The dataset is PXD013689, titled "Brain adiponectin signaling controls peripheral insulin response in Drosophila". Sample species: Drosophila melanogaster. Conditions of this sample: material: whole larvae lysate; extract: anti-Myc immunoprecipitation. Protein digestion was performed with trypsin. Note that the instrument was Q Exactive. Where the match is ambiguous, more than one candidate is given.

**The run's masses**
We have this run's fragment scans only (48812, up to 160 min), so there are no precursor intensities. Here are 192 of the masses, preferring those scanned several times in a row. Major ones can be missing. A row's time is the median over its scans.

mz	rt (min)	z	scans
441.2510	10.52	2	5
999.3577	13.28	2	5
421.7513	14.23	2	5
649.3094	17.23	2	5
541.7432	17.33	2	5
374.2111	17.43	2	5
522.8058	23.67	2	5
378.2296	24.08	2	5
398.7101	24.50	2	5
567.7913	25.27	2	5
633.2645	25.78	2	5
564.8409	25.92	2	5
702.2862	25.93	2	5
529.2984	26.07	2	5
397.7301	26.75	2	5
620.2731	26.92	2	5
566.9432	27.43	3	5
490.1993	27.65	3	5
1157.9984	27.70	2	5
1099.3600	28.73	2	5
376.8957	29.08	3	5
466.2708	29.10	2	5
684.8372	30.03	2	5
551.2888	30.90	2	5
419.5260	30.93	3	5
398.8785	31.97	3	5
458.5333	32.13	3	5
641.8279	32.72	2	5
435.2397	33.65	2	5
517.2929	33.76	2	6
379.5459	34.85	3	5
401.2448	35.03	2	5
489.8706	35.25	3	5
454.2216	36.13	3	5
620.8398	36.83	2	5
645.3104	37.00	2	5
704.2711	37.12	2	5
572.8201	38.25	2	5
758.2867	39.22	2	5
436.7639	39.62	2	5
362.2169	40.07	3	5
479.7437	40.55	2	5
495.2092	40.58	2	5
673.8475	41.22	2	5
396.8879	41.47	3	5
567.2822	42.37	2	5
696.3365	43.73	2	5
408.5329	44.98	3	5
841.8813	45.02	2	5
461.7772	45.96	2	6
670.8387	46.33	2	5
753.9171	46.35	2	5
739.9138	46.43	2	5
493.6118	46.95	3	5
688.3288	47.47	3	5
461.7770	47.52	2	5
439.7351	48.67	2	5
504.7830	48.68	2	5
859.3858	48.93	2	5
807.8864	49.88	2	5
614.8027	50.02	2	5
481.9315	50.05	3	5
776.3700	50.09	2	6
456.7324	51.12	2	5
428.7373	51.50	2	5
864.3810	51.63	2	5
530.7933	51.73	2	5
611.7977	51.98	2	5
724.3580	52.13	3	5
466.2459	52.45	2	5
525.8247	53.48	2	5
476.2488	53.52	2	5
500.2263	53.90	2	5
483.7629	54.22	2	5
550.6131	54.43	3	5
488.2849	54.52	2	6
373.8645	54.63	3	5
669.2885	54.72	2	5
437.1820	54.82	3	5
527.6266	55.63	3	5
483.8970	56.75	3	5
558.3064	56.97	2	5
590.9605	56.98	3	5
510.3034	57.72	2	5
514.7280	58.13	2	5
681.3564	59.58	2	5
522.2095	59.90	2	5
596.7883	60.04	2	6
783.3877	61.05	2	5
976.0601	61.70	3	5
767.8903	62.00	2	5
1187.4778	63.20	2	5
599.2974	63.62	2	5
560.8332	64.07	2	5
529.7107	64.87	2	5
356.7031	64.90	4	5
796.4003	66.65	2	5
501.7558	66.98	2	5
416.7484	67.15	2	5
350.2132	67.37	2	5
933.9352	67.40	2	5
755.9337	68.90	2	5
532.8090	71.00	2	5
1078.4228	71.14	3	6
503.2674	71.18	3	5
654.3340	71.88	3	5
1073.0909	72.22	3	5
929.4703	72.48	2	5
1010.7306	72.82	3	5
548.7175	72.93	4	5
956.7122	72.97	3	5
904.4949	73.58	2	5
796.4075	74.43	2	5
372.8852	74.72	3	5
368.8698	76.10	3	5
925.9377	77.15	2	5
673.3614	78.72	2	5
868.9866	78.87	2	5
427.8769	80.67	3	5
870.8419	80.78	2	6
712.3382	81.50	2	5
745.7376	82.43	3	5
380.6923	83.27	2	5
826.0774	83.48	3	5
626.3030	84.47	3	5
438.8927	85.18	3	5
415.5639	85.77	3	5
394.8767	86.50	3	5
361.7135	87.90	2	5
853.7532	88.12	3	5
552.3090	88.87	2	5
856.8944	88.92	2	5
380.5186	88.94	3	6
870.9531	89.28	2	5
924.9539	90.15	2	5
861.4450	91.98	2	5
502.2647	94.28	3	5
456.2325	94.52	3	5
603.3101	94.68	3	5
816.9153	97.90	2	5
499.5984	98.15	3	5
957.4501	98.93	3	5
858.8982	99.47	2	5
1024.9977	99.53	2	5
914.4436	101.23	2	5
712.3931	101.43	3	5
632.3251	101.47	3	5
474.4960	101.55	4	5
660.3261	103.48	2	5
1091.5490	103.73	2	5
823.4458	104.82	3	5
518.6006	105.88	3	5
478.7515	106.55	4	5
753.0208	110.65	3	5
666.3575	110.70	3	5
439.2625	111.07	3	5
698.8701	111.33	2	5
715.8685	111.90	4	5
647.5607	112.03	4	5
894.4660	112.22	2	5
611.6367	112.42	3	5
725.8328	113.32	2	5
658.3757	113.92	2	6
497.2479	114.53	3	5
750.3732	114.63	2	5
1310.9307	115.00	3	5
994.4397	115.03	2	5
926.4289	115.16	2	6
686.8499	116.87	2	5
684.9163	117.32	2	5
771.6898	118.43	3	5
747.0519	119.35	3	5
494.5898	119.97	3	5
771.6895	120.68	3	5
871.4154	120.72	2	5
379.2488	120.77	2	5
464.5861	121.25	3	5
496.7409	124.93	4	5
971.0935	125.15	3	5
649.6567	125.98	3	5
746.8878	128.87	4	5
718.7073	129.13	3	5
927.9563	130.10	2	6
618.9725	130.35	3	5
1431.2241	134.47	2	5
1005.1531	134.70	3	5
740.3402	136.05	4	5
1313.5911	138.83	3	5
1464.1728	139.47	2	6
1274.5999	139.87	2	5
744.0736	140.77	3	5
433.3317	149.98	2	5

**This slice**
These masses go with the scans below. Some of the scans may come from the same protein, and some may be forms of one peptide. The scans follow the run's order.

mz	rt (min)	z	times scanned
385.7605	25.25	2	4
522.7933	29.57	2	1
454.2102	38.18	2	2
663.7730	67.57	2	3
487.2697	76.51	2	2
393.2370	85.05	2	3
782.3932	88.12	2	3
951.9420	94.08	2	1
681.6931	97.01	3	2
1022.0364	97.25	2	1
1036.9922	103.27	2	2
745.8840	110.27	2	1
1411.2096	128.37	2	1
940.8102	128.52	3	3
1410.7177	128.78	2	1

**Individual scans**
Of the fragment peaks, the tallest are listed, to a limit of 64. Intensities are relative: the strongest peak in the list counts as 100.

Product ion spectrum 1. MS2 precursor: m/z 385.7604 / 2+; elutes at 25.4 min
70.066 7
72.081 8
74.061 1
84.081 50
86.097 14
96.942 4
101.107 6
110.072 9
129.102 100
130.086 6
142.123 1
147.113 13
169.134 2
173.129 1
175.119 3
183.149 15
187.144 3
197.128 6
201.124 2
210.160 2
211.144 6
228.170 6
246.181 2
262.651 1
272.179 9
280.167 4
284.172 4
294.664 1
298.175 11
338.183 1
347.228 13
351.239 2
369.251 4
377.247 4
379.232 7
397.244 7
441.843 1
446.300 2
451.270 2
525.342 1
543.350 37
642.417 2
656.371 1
Fragment assignments:
| m/z | ion |
|---|---|
| 147.113 | y1 +K |
| 246.181 | y2 +V |
| 347.228 | y3 +T |
| 446.300 | y4 +V |
| 543.350 | y5 +P |
| 272.179 | y5^2 |
| 642.417 | y6 +V |
| 228.170 | b2 +KV |
| 525.342 | b5 +PVT |
| 129.102 | y1-H2O |
| 130.086 | y1-NH3 |
| 210.160 | b2-H2O |
| 211.144 | b2-NH3 |
| 101.107 | a1 |
| 377.247 | precursor-NH3^2 |
| 280.167 | internal-PVT-H2O |
| 298.175 | internal-PVT |
| 397.244 | internal-VPVT |
| 70.066 | immonium P |
| 72.081 | immonium V |
| 74.061 | immonium T |
| 84.081 | immonium K-NH3 |
Best hit: KVPVTVK
Estimated confidence: 99%
Protein: HL02234p (Vajk3, Q9V3Z9)

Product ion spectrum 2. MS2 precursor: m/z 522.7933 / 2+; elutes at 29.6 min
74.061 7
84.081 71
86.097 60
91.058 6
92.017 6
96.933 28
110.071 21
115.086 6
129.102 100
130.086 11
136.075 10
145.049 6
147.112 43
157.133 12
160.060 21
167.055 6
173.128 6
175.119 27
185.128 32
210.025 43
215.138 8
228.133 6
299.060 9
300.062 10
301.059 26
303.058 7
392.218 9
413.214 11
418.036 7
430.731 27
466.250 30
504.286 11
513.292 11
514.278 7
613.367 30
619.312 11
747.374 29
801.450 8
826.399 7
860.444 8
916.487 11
Fragment assignments:
| m/z | ion |
|---|---|
| 175.119 | y1 +R |
| 504.286 | y4 +SNK |
| 619.312 | y5 +D |
| 747.374 | y6 +Q |
| 860.444 | y7 +L |
| 430.731 | y7^2 |
| 466.250 | y8^2 +A |
| 185.128 | b2 +IA |
| 157.133 | a2 |
| 514.278 | precursor-NH3^2 |
| 84.081 | immonium K-NH3 |
| 86.097 | immonium L/I |
Best hit: IALQDSNKR
Estimated confidence: 99%
Protein: Alpha-mannosidase (LManV, Q9VLI0)

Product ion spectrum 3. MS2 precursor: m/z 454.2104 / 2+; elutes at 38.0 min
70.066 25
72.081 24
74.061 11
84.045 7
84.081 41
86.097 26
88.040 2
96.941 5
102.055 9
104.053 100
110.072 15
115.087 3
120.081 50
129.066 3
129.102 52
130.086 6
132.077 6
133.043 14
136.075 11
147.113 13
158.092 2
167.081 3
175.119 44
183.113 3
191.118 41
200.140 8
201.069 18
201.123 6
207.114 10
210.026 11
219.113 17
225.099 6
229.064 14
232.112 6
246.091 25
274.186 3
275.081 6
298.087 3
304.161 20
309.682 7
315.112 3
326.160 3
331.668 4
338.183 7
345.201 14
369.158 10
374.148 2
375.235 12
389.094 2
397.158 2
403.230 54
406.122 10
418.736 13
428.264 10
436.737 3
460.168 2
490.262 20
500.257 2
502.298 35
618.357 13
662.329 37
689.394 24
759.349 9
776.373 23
Fragment assignments:
| m/z | ion |
|---|---|
| 175.119 | y1 +R |
| 304.161 | y2 +E |
| 403.230 | y3 +V |
| 502.298 | y4 +V |
| 662.329 | y5 +C[Carbamidomethyl] |
| 331.668 | y5^2 |
| 776.373 | y6 +N |
| 246.091 | b2 +MN |
| 406.122 | b3 +C[Carbamidomethyl] |
| 158.092 | y1-NH3 |
| 759.349 | y6-NH3 |
| 229.064 | b2-NH3 |
| 389.094 | b3-NH3 |
| 275.081 | internal-NC[Carbamidomethyl] |
| 374.148 | internal-NC[Carbamidomethyl]V |
| 72.081 | immonium V |
| 84.045 | immonium E-H2O |
| 102.055 | immonium E |
| 104.053 | immonium M |
| 133.043 | immonium C(cam) |
Best hit: MNC[Carbamidomethyl]VVER
Estimated confidence: 99%
Protein: Msr-110, isoform C (Msr-110, Q8IQ63)

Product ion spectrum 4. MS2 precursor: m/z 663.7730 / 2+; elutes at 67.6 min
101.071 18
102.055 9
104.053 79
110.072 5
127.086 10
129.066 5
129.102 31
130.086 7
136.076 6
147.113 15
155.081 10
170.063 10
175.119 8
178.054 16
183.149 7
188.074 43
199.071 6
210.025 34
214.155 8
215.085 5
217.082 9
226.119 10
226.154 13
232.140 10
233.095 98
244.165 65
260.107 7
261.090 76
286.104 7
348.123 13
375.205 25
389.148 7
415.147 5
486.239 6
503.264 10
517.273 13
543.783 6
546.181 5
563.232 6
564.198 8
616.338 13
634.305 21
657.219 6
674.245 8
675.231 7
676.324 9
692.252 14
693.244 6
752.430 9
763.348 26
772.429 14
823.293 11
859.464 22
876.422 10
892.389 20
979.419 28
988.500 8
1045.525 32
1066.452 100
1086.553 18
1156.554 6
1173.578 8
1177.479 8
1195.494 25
Fragment assignments:
| m/z | ion |
|---|---|
| 147.113 | y1 +K |
| 244.165 | y2 +P |
| 375.205 | y3 +M |
| 503.264 | y4 +Q |
| 634.305 | y5 +M |
| 763.348 | y6 +E |
| 892.389 | y7 +E |
| 979.419 | y8 +S |
| 1066.452 | y9 +S |
| 1195.494 | y10 +E |
| 261.090 | b2 +ME |
| 348.123 | b3 +S |
| 564.198 | b5 +SE |
| 693.244 | b6 +E |
| 129.102 | y1-H2O |
| 130.086 | y1-NH3 |
| 226.154 | y2-H2O |
| 486.239 | y4-NH3 |
| 1177.479 | y10-H2O |
| 546.181 | b5-H2O |
| 675.231 | b6-H2O |
| 233.095 | a2 |
| 199.071 | internal-ES-H2O |
| 217.082 | internal-ES |
| 260.107 | internal-MQ |
| 389.148 | internal-EMQ |
| 101.071 | immonium Q |
| 102.055 | immonium E |
| 104.053 | immonium M |
Best hit: MESSEEMQMPK
Estimated confidence: 99%
Protein: Msr-110, isoform C (Msr-110, Q8IQ63)
Probable second peptide in the scan: GPQGESGVVGLDGR (2+, m/z 664.33): b2 155.081, y1 175.119, y2 232.140, y5 517.273, y6 616.338, y8 772.429, y9 859.464, y10 988.500, y11 1045.525, y12 1173.578

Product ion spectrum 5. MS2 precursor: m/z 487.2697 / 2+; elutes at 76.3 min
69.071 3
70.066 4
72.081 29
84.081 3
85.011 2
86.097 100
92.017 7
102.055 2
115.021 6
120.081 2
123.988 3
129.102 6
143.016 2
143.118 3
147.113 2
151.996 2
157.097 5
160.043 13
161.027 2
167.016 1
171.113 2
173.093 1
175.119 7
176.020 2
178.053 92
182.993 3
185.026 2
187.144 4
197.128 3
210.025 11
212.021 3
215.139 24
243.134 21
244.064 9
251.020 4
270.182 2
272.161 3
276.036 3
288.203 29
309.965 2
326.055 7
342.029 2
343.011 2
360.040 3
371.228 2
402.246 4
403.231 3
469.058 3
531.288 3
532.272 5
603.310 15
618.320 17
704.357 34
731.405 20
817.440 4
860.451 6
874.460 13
Fragment assignments:
| m/z | ion |
|---|---|
| 175.119 | y1 +R |
| 288.203 | y2 +L |
| 403.231 | y3 +D |
| 532.272 | y4 +E |
| 603.310 | y5 +A |
| 704.357 | y6 +T |
| 817.440 | y7 +I |
| 874.460 | y8 +G |
| 157.097 | b2 +VG |
| 270.182 | b3 +I |
| 371.228 | b4 +T |
| 129.102 | a2 |
| 143.118 | internal-GI-CO |
| 171.113 | internal-GI |
| 173.093 | internal-TA |
| 187.144 | internal-IT-CO |
| 197.128 | internal-IT-H2O |
| 215.139 | internal-IT |
| 272.161 | internal-GIT |
| 72.081 | immonium V |
| 86.097 | immonium L/I |
| 102.055 | immonium E |
Best hit: VGITAEDLR
Estimated confidence: 99%
Protein: Msr-110, isoform C (Msr-110, Q8IQ63)
Probable second peptide in the scan: IEISELNR (2+, m/z 487.27): b2 243.134, y3 402.246, y4 531.288, y5 618.320, y6 731.405, y7 860.451

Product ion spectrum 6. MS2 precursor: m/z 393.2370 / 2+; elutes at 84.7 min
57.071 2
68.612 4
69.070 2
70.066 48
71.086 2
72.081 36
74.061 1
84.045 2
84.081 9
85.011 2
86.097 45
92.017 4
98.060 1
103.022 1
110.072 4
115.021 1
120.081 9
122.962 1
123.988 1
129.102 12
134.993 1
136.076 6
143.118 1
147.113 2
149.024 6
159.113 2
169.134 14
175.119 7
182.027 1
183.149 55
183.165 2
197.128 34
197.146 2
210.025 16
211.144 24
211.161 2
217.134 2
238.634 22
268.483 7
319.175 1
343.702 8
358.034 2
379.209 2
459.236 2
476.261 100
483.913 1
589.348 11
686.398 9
Fragment assignments:
| m/z | ion |
|---|---|
| 175.119 | y1 +R |
| 379.209 | y3 +FG |
| 476.261 | y4 +P |
| 238.634 | y4^2 |
| 589.348 | y5 +I |
| 686.398 | y6 +P |
| 343.702 | y6^2 |
| 197.128 | b2 +VP |
| 459.236 | y4-NH3 |
| 169.134 | a2 |
| 183.149 | internal-PI-CO |
| 211.144 | internal-PI |
| 70.066 | immonium P |
| 72.081 | immonium V |
| 86.097 | immonium L/I |
| 120.081 | immonium F |
Best hit: VPIPFGR
Estimated confidence: 98%
Protein: Msr-110, isoform C (Msr-110, Q8IQ63)

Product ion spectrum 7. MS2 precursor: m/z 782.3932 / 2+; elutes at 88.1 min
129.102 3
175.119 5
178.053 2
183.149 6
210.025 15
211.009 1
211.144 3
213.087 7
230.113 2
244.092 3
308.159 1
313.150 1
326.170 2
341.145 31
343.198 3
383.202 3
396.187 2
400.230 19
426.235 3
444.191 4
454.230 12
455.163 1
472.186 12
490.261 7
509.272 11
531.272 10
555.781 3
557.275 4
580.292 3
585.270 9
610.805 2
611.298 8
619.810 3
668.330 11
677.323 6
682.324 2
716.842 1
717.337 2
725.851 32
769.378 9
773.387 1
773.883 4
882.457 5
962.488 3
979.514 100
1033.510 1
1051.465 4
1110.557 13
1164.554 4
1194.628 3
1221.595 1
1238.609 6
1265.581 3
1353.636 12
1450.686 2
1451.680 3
Fragment assignments:
| m/z | ion |
|---|---|
| 175.119 | y1 +R |
| 400.230 | y3 +PQ |
| 531.272 | y4 +M |
| 668.330 | y5 +H |
| 769.378 | y6 +T |
| 882.457 | y7 +L |
| 979.514 | y8 +P |
| 490.261 | y8^2 |
| 1110.557 | y9 +M |
| 555.781 | y9^2 |
| 1238.609 | y10 +Q |
| 619.810 | y10^2 |
| 1353.636 | y11 +D |
| 677.323 | y11^2 |
| 1450.686 | y12 +P |
| 725.851 | y12^2 |
| 211.144 | b2 +IP |
| 326.170 | b3 +D |
| 454.230 | b4 +Q |
| 585.270 | b5 +M |
| 682.324 | b6 +P |
| 1033.510 | b9 +LTH |
| 1164.554 | b10 +M |
| 383.202 | y3-NH3 |
| 962.488 | y8-NH3 |
| 1221.595 | y10-NH3 |
| 610.805 | y10-H2O^2 |
| 611.298 | y10-NH3^2 |
| 716.842 | y12-H2O^2 |
| 717.337 | y12-NH3^2 |
| 308.159 | b3-H2O |
| 183.149 | a2 |
| 426.235 | a4 |
| 557.275 | a5 |
| 773.387 | precursor-H2O^2 |
| 773.883 | precursor-NH3^2 |
| 213.087 | internal-PD |
| 244.092 | internal-DQ |
| 341.145 | internal-PDQ |
| 472.186 | internal-PDQM |
| 580.292 | internal-PLTHM |
| 1451.680 | y12 isotope |
Best hit: IPDQMPLTHMPQR
Estimated confidence: 99%
Protein: Msr-110, isoform C (Msr-110, Q8IQ63)

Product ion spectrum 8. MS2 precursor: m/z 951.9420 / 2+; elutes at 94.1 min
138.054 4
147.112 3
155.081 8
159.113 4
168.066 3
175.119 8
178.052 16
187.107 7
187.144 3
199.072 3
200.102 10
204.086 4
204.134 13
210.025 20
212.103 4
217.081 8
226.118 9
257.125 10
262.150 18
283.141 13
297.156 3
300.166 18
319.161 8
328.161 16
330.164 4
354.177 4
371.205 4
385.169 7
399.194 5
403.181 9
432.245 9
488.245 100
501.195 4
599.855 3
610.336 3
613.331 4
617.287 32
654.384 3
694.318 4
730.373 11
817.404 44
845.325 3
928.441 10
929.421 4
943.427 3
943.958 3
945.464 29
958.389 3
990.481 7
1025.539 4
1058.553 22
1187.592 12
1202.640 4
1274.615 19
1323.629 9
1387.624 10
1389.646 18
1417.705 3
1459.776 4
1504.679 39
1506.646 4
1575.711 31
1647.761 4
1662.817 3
Fragment assignments:
| m/z | ion |
|---|---|
| 175.119 | y1 +R |
| 262.150 | y2 +S |
| 488.245 | y4 +PE |
| 617.287 | y5 +E |
| 730.373 | y6 +L |
| 817.404 | y7 +S |
| 945.464 | y8 +Q |
| 1058.553 | y9 +L |
| 1187.592 | y10 +E |
| 1274.615 | y11 +S |
| 1389.646 | y12 +D |
| 1504.679 | y13 +D |
| 1575.711 | y14 +A |
| 200.102 | b3 +GAA |
| 257.125 | b4 +G |
| 328.161 | b5 +A |
| 399.194 | b6 +A |
| 845.325 | b10 |
| 928.441 | y8-NH3 |
| 300.166 | a5 |
| 371.205 | a6 |
| 943.427 | precursor-NH3^2 |
| 199.072 | internal-SE-H2O |
| 217.081 | internal-SE |
| 330.164 | internal-SEL |
Best hit: GAAGAADDSELQSLEPESR
Estimated confidence: 99%
Protein: Msr-110, isoform C (Msr-110, Q8IQ63)

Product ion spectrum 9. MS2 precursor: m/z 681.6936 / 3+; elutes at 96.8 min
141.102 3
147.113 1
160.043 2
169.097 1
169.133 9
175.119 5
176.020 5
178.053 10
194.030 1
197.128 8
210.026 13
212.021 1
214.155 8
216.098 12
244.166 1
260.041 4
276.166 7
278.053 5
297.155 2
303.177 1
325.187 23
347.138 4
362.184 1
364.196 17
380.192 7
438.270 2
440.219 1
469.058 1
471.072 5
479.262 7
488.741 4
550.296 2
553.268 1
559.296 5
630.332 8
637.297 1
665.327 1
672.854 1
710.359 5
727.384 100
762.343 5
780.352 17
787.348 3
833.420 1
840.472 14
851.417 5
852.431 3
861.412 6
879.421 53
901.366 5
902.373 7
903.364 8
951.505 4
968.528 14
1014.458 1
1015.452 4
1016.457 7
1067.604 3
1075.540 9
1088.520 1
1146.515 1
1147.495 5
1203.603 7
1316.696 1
Fragment assignments:
| m/z | ion |
|---|---|
| 175.119 | y1 +R |
| 303.177 | y2 +Q |
| 559.296 | y4 +QQ |
| 630.332 | y5 +A |
| 727.384 | y6 +P |
| 364.196 | y6^2 |
| 840.472 | y7 +I |
| 968.528 | y8 +Q |
| 1067.604 | y9 +V |
| 380.192 | b3 +EIH |
| 479.262 | b4 +V |
| 550.296 | b5 +A |
| 665.327 | b6 +D |
| 780.352 | b7 +D |
| 879.421 | b8 +V |
| 440.219 | b8^2 |
| 488.741 | b9^2 +P |
| 1075.540 | b10 +V |
| 1203.603 | b11 +Q |
| 1316.696 | b12 +I |
| 710.359 | y6-NH3 |
| 951.505 | y8-NH3 |
| 362.184 | b3-H2O |
| 762.343 | b7-H2O |
| 861.412 | b8-H2O |
| 141.102 | internal-PA-CO |
| 169.097 | internal-PA |
| 169.133 | internal-VP-CO |
| 197.128 | internal-VP |
| 297.155 | internal-PAQ |
| 325.187 | internal-PVQ |
| 438.270 | internal-PVQI |
Best hit: EIHVADDVPVQIPAQQQR
Estimated confidence: 99%
Protein: Msr-110, isoform C (Msr-110, Q8IQ63)

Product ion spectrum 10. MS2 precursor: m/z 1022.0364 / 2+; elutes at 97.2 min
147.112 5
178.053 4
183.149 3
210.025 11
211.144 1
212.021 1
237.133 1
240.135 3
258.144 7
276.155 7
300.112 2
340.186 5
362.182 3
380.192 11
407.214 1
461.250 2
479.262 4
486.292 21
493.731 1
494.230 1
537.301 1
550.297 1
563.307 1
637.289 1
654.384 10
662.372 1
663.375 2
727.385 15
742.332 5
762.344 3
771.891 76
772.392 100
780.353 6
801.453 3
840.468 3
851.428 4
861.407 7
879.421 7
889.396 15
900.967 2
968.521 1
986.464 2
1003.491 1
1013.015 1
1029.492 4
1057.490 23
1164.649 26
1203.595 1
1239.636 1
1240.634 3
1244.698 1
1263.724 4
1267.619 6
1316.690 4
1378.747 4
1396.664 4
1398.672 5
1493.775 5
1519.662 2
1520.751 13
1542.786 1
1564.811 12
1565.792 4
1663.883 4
Same neutral mass as scan 9, at another charge and at about the same time. Shared peaks include that scan's b5, b7, b8, b11, b12, y6, y7 and y8.
Fragment assignments:
| m/z | ion |
|---|---|
| 727.385 | y6 |
| 840.468 | y7 +I |
| 968.521 | y8 +Q |
| 1164.649 | y10 +PV |
| 1263.724 | y11 +V |
| 1378.747 | y12 +D |
| 1493.775 | y13 +D |
| 1564.811 | y14 +A |
| 1663.883 | y15 +V |
| 900.967 | y16^2 +H |
| 380.192 | b3 +EIH |
| 479.262 | b4 +V |
| 550.297 | b5 +A |
| 780.353 | b7 +DD |
| 879.421 | b8 +V |
| 1203.595 | b11 +PVQ |
| 1316.690 | b12 +I |
| 362.182 | b3-H2O |
| 461.250 | b4-H2O |
| 762.344 | b7-H2O |
| 861.407 | b8-H2O |
| 851.428 | a8 |
Best hit: EIHVADDVPVQIPAQQQR
Estimated confidence: 99%
Protein: Msr-110, isoform C (Msr-110, Q8IQ63)

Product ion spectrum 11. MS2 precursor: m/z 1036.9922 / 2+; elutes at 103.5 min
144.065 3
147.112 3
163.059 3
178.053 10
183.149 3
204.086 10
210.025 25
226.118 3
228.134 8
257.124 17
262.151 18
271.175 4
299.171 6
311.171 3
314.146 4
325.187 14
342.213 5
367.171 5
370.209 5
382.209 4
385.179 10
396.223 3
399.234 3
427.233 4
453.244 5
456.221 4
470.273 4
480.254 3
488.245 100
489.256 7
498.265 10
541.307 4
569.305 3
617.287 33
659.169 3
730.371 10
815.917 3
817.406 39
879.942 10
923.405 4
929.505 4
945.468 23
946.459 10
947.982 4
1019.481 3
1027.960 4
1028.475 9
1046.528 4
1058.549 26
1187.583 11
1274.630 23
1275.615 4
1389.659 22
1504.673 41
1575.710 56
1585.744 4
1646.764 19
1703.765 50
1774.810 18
Compared with scan 8, this peptide measures about 170.10 Da heavier. The peaks in common include that scan's y7, y8, y9, y10, y11, y12, y13 and y14. Shifted by that mass: scan 8's b3 to 370.209 (b5 here), b4 to 427.233 (b6 here), b5 to 498.265 (b7 here), b6 to 569.305 (b8 here).
Fragment assignments:
| m/z | ion |
|---|---|
| 262.151 | y2 +SR |
| 488.245 | y4 +PE |
| 617.287 | y5 +E |
| 730.371 | y6 +L |
| 817.406 | y7 +S |
| 945.468 | y8 +Q |
| 1058.549 | y9 +L |
| 1187.583 | y10 +E |
| 1274.630 | y11 +S |
| 1389.659 | y12 +D |
| 1504.673 | y13 +D |
| 1575.710 | y14 +A |
| 1646.764 | y15 +A |
| 1703.765 | y16 +G |
| 1774.810 | y17 +A |
| 228.134 | b3 +LGG |
| 299.171 | b4 +A |
| 370.209 | b5 +A |
| 427.233 | b6 +G |
| 498.265 | b7 +A |
| 569.305 | b8 +A |
| 1585.744 | b17 |
| 480.254 | b7-H2O |
| 271.175 | a4 |
| 342.213 | a5 |
| 399.234 | a6 |
| 470.273 | a7 |
| 541.307 | a8 |
| 1028.475 | precursor-NH3^2 |
| 257.124 | internal-GGAA |
Best hit: LGGAAGAADDSELQSLEPESR
Estimated confidence: 99%
Protein: Msr-110, isoform C (Msr-110, Q8IQ63)

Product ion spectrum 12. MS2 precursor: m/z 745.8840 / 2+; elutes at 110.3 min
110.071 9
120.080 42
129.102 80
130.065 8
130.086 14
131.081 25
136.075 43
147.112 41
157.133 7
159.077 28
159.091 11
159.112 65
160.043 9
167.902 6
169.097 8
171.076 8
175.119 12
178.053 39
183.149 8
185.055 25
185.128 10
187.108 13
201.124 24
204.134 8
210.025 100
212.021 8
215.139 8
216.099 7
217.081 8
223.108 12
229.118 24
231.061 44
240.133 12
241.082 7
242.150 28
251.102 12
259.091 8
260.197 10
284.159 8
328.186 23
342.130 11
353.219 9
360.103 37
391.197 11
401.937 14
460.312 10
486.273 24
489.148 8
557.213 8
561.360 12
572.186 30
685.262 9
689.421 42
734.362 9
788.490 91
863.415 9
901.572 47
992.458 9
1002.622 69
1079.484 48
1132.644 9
Fragment assignments:
| m/z | ion |
|---|---|
| 147.112 | y1 +K |
| 260.197 | y2 +I |
| 460.312 | y4 +SL |
| 561.360 | y5 +T |
| 689.421 | y6 +Q |
| 788.490 | y7 +V |
| 901.572 | y8 +I |
| 1002.622 | y9 +T |
| 231.061 | b2 +DD |
| 360.103 | b3 +E |
| 489.148 | b4 +E |
| 129.102 | y1-H2O |
| 130.086 | y1-NH3 |
| 572.186 | b5-H2O |
| 685.262 | b6-H2O |
Best hit: DDEETIVQTSLIK
Estimated confidence: 99%
Protein: Alpha-mannosidase (LManV, Q9VLI0)

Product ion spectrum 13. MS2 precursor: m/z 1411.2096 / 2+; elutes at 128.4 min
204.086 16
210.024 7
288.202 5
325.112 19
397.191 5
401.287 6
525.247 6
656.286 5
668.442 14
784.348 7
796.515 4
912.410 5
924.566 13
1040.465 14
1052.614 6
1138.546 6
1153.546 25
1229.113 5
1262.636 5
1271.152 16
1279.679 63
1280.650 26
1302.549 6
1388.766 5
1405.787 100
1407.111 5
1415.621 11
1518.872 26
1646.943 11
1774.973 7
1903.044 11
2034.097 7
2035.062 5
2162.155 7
Fragment assignments:
| m/z | ion |
|---|---|
| 288.202 | y2 +IR |
| 401.287 | y3 +I |
| 668.442 | y6 +GPI |
| 796.515 | y7 +Q |
| 924.566 | y8 +Q |
| 1052.614 | y9 +Q |
| 1405.787 | y12 +PQQ |
| 1518.872 | y13 +L |
| 1646.943 | y14 +Q |
| 1774.973 | y15 +Q |
| 1903.044 | y16 +Q |
| 2034.097 | y17 +M |
| 2162.155 | y18 +Q |
| 1279.679 | y22^2 |
| 1302.549 | b11 |
| 1415.621 | b12 +L |
| 1388.766 | y12-NH3 |
| 1271.152 | y22-NH3^2 |
| 397.191 | internal-MPPA |
| 525.247 | internal-PPAMQ |
| 656.286 | internal-PPAMQM |
Best hit: MMPPAMQMQQQLPQQQQQGPIIIR isolated at M+1
Estimated confidence: 99%
Protein: Msr-110, isoform C (Msr-110, Q8IQ63)

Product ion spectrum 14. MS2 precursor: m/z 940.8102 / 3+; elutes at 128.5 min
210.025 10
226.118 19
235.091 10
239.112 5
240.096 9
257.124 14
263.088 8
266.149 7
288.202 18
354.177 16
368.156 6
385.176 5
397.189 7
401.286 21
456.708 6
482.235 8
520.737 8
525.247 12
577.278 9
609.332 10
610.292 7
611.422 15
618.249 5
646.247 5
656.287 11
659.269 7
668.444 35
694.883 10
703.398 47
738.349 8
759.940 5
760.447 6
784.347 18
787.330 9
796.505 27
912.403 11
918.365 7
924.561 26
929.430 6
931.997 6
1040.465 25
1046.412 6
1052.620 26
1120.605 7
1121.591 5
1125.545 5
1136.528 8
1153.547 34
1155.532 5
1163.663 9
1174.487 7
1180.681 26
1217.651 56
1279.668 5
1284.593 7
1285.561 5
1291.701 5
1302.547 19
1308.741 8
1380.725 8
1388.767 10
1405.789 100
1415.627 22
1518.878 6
Fragment assignments:
| m/z | ion |
|---|---|
| 288.202 | y2 +IR |
| 401.286 | y3 +I |
| 611.422 | y5 +PI |
| 668.444 | y6 +G |
| 796.505 | y7 +Q |
| 924.561 | y8 +Q |
| 1052.620 | y9 +Q |
| 1180.681 | y10 +Q |
| 1308.741 | y11 +Q |
| 1405.789 | y12 +P |
| 703.398 | y12^2 |
| 1518.878 | y13 +L |
| 759.940 | y13^2 |
| 1279.668 | y22^2 |
| 263.088 | b2 +MM |
| 659.269 | b6 |
| 787.330 | b7 +Q |
| 918.365 | b8 +M |
| 1174.487 | b10 +QQ |
| 1302.547 | b11 +Q |
| 1415.627 | b12 +L |
| 1291.701 | y11-NH3 |
| 1388.767 | y12-NH3 |
| 694.883 | y12-NH3^2 |
| 235.091 | a2 |
| 226.118 | internal-PQ |
| 257.124 | internal-QQ |
| 266.149 | internal-PPA |
| 354.177 | internal-PQQ |
| 397.189 | internal-MPPA |
| 482.235 | internal-PQQQ |
| 525.247 | internal-PPAMQ |
| 610.292 | internal-PQQQQ |
| 656.287 | internal-PPAMQM |
| 738.349 | internal-PQQQQQ |
| 760.447 | y13^2 isotope |
Best hit: MMPPAMQMQQQLPQQQQQGPIIIR
Estimated confidence: 99%
Protein: Msr-110, isoform C (Msr-110, Q8IQ63)

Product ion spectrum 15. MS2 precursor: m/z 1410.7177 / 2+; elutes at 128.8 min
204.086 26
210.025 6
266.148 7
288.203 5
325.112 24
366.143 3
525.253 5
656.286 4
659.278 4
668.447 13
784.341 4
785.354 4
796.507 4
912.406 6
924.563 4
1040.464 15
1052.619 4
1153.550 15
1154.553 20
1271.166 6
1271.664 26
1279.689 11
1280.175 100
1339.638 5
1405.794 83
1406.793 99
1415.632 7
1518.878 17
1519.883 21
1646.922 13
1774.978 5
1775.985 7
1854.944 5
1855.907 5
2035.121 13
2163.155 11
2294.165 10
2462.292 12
The same neutral mass as scan 14, in a different charge state and at about the same time. The peaks in common include scan 14's b12, y2, y6, y7, y8, y9, y12 and y13.
Fragment assignments:
| m/z | ion |
|---|---|
| 288.203 | y2 +IR |
| 668.447 | y6 |
| 796.507 | y7 +Q |
| 924.563 | y8 +Q |
| 1052.619 | y9 +Q |
| 1405.794 | y12 +PQQ |
| 1518.878 | y13 +L |
| 1646.922 | y14 +Q |
| 1774.978 | y15 +Q |
| 659.278 | b6 |
| 1415.632 | b12 |
| 1271.166 | y22-NH3^2 |
| 266.148 | internal-PPA |
| 525.253 | internal-PPAMQ |
| 656.286 | internal-PPAMQM |
| 1406.793 | y12 isotope |
| 1519.883 | y13 isotope |
| 1775.985 | y15 isotope |
Best hit: MMPPAMQMQQQLPQQQQQGPIIIR
Estimated confidence: 90%
Protein: Msr-110, isoform C (Msr-110, Q8IQ63)

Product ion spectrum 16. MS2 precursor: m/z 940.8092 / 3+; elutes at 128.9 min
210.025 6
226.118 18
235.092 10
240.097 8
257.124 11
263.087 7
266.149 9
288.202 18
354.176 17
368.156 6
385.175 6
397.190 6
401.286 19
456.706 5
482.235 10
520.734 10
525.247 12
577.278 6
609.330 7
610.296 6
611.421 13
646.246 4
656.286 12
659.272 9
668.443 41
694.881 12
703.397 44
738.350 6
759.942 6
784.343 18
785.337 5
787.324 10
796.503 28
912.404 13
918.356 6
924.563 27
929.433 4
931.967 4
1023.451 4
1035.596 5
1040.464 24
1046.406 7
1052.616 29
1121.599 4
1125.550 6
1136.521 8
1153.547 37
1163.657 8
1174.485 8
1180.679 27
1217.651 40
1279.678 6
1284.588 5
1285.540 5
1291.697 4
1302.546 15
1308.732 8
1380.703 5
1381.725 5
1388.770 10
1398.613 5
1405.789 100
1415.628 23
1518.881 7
Same precursor as scan 14 and at about the same time. The peaks in common include scan 14's y9, y10, y11, y12, y12^2, y13, y13^2 and y22^2.
Fragment assignments:
| m/z | ion |
|---|---|
| 288.202 | y2 +IR |
| 401.286 | y3 +I |
| 611.421 | y5 +PI |
| 668.443 | y6 +G |
| 796.503 | y7 +Q |
| 924.563 | y8 +Q |
| 1052.616 | y9 +Q |
| 1180.679 | y10 +Q |
| 1308.732 | y11 +Q |
| 1405.789 | y12 +P |
| 703.397 | y12^2 |
| 1518.881 | y13 +L |
| 759.942 | y13^2 |
| 1279.678 | y22^2 |
| 263.087 | b2 +MM |
| 659.272 | b6 |
| 787.324 | b7 +Q |
| 918.356 | b8 +M |
| 1174.485 | b10 +QQ |
| 1302.546 | b11 +Q |
| 1415.628 | b12 +L |
| 1035.596 | y9-NH3 |
| 1163.657 | y10-NH3 |
| 1291.697 | y11-NH3 |
| 1388.770 | y12-NH3 |
| 694.881 | y12-NH3^2 |
| 1398.613 | b12-NH3 |
| 235.092 | a2 |
| 226.118 | internal-PQ |
| 257.124 | internal-QQ |
| 266.149 | internal-PPA |
| 354.176 | internal-PQQ |
| 397.190 | internal-MPPA |
| 482.235 | internal-PQQQ |
| 525.247 | internal-PPAMQ |
| 610.296 | internal-PQQQQ |
| 656.286 | internal-PPAMQM |
| 738.350 | internal-PQQQQQ |
Best hit: MMPPAMQMQQQLPQQQQQGPIIIR
Estimated confidence: 99%
Protein: Msr-110, isoform C (Msr-110, Q8IQ63)

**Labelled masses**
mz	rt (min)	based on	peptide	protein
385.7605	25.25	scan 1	KVPVTVK	Vajk3
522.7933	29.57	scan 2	IALQDSNKR	LManV
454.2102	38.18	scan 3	MNC[Carbamidomethyl]VVER	Msr-110
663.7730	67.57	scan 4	MESSEEMQMPK	Msr-110
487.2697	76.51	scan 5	VGITAEDLR	Msr-110
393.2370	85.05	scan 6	VPIPFGR	Msr-110
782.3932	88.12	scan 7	IPDQMPLTHMPQR	Msr-110
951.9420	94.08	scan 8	GAAGAADDSELQSLEPESR	Msr-110
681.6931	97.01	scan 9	EIHVADDVPVQIPAQQQR	Msr-110
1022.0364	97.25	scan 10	EIHVADDVPVQIPAQQQR	Msr-110
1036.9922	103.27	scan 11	LGGAAGAADDSELQSLEPESR	Msr-110
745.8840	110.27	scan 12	DDEETIVQTSLIK	LManV
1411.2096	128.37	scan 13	MMPPAMQMQQQLPQQQQQGPIIIR isolated at M+1	Msr-110
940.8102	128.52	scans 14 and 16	MMPPAMQMQQQLPQQQQQGPIIIR	Msr-110
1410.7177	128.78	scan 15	MMPPAMQMQQQLPQQQQQGPIIIR	Msr-110

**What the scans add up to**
- Scans 2 and 12: 2 peptides of Alpha-mannosidase (LManV, Q9VLI0). These scans cover residues 580-592 and 753-761 of its 982 residues.
- Scans 3, 4, 5, 6, 7, 8, 9, 10, 11, 13, 14, 15 and 16: 9 peptides of Msr-110, isoform C (Msr-110, Q8IQ63). These scans cover residues 124-144, 200-206, 287-330, 355-365, 380-397 and 456-464 of its 625 residues.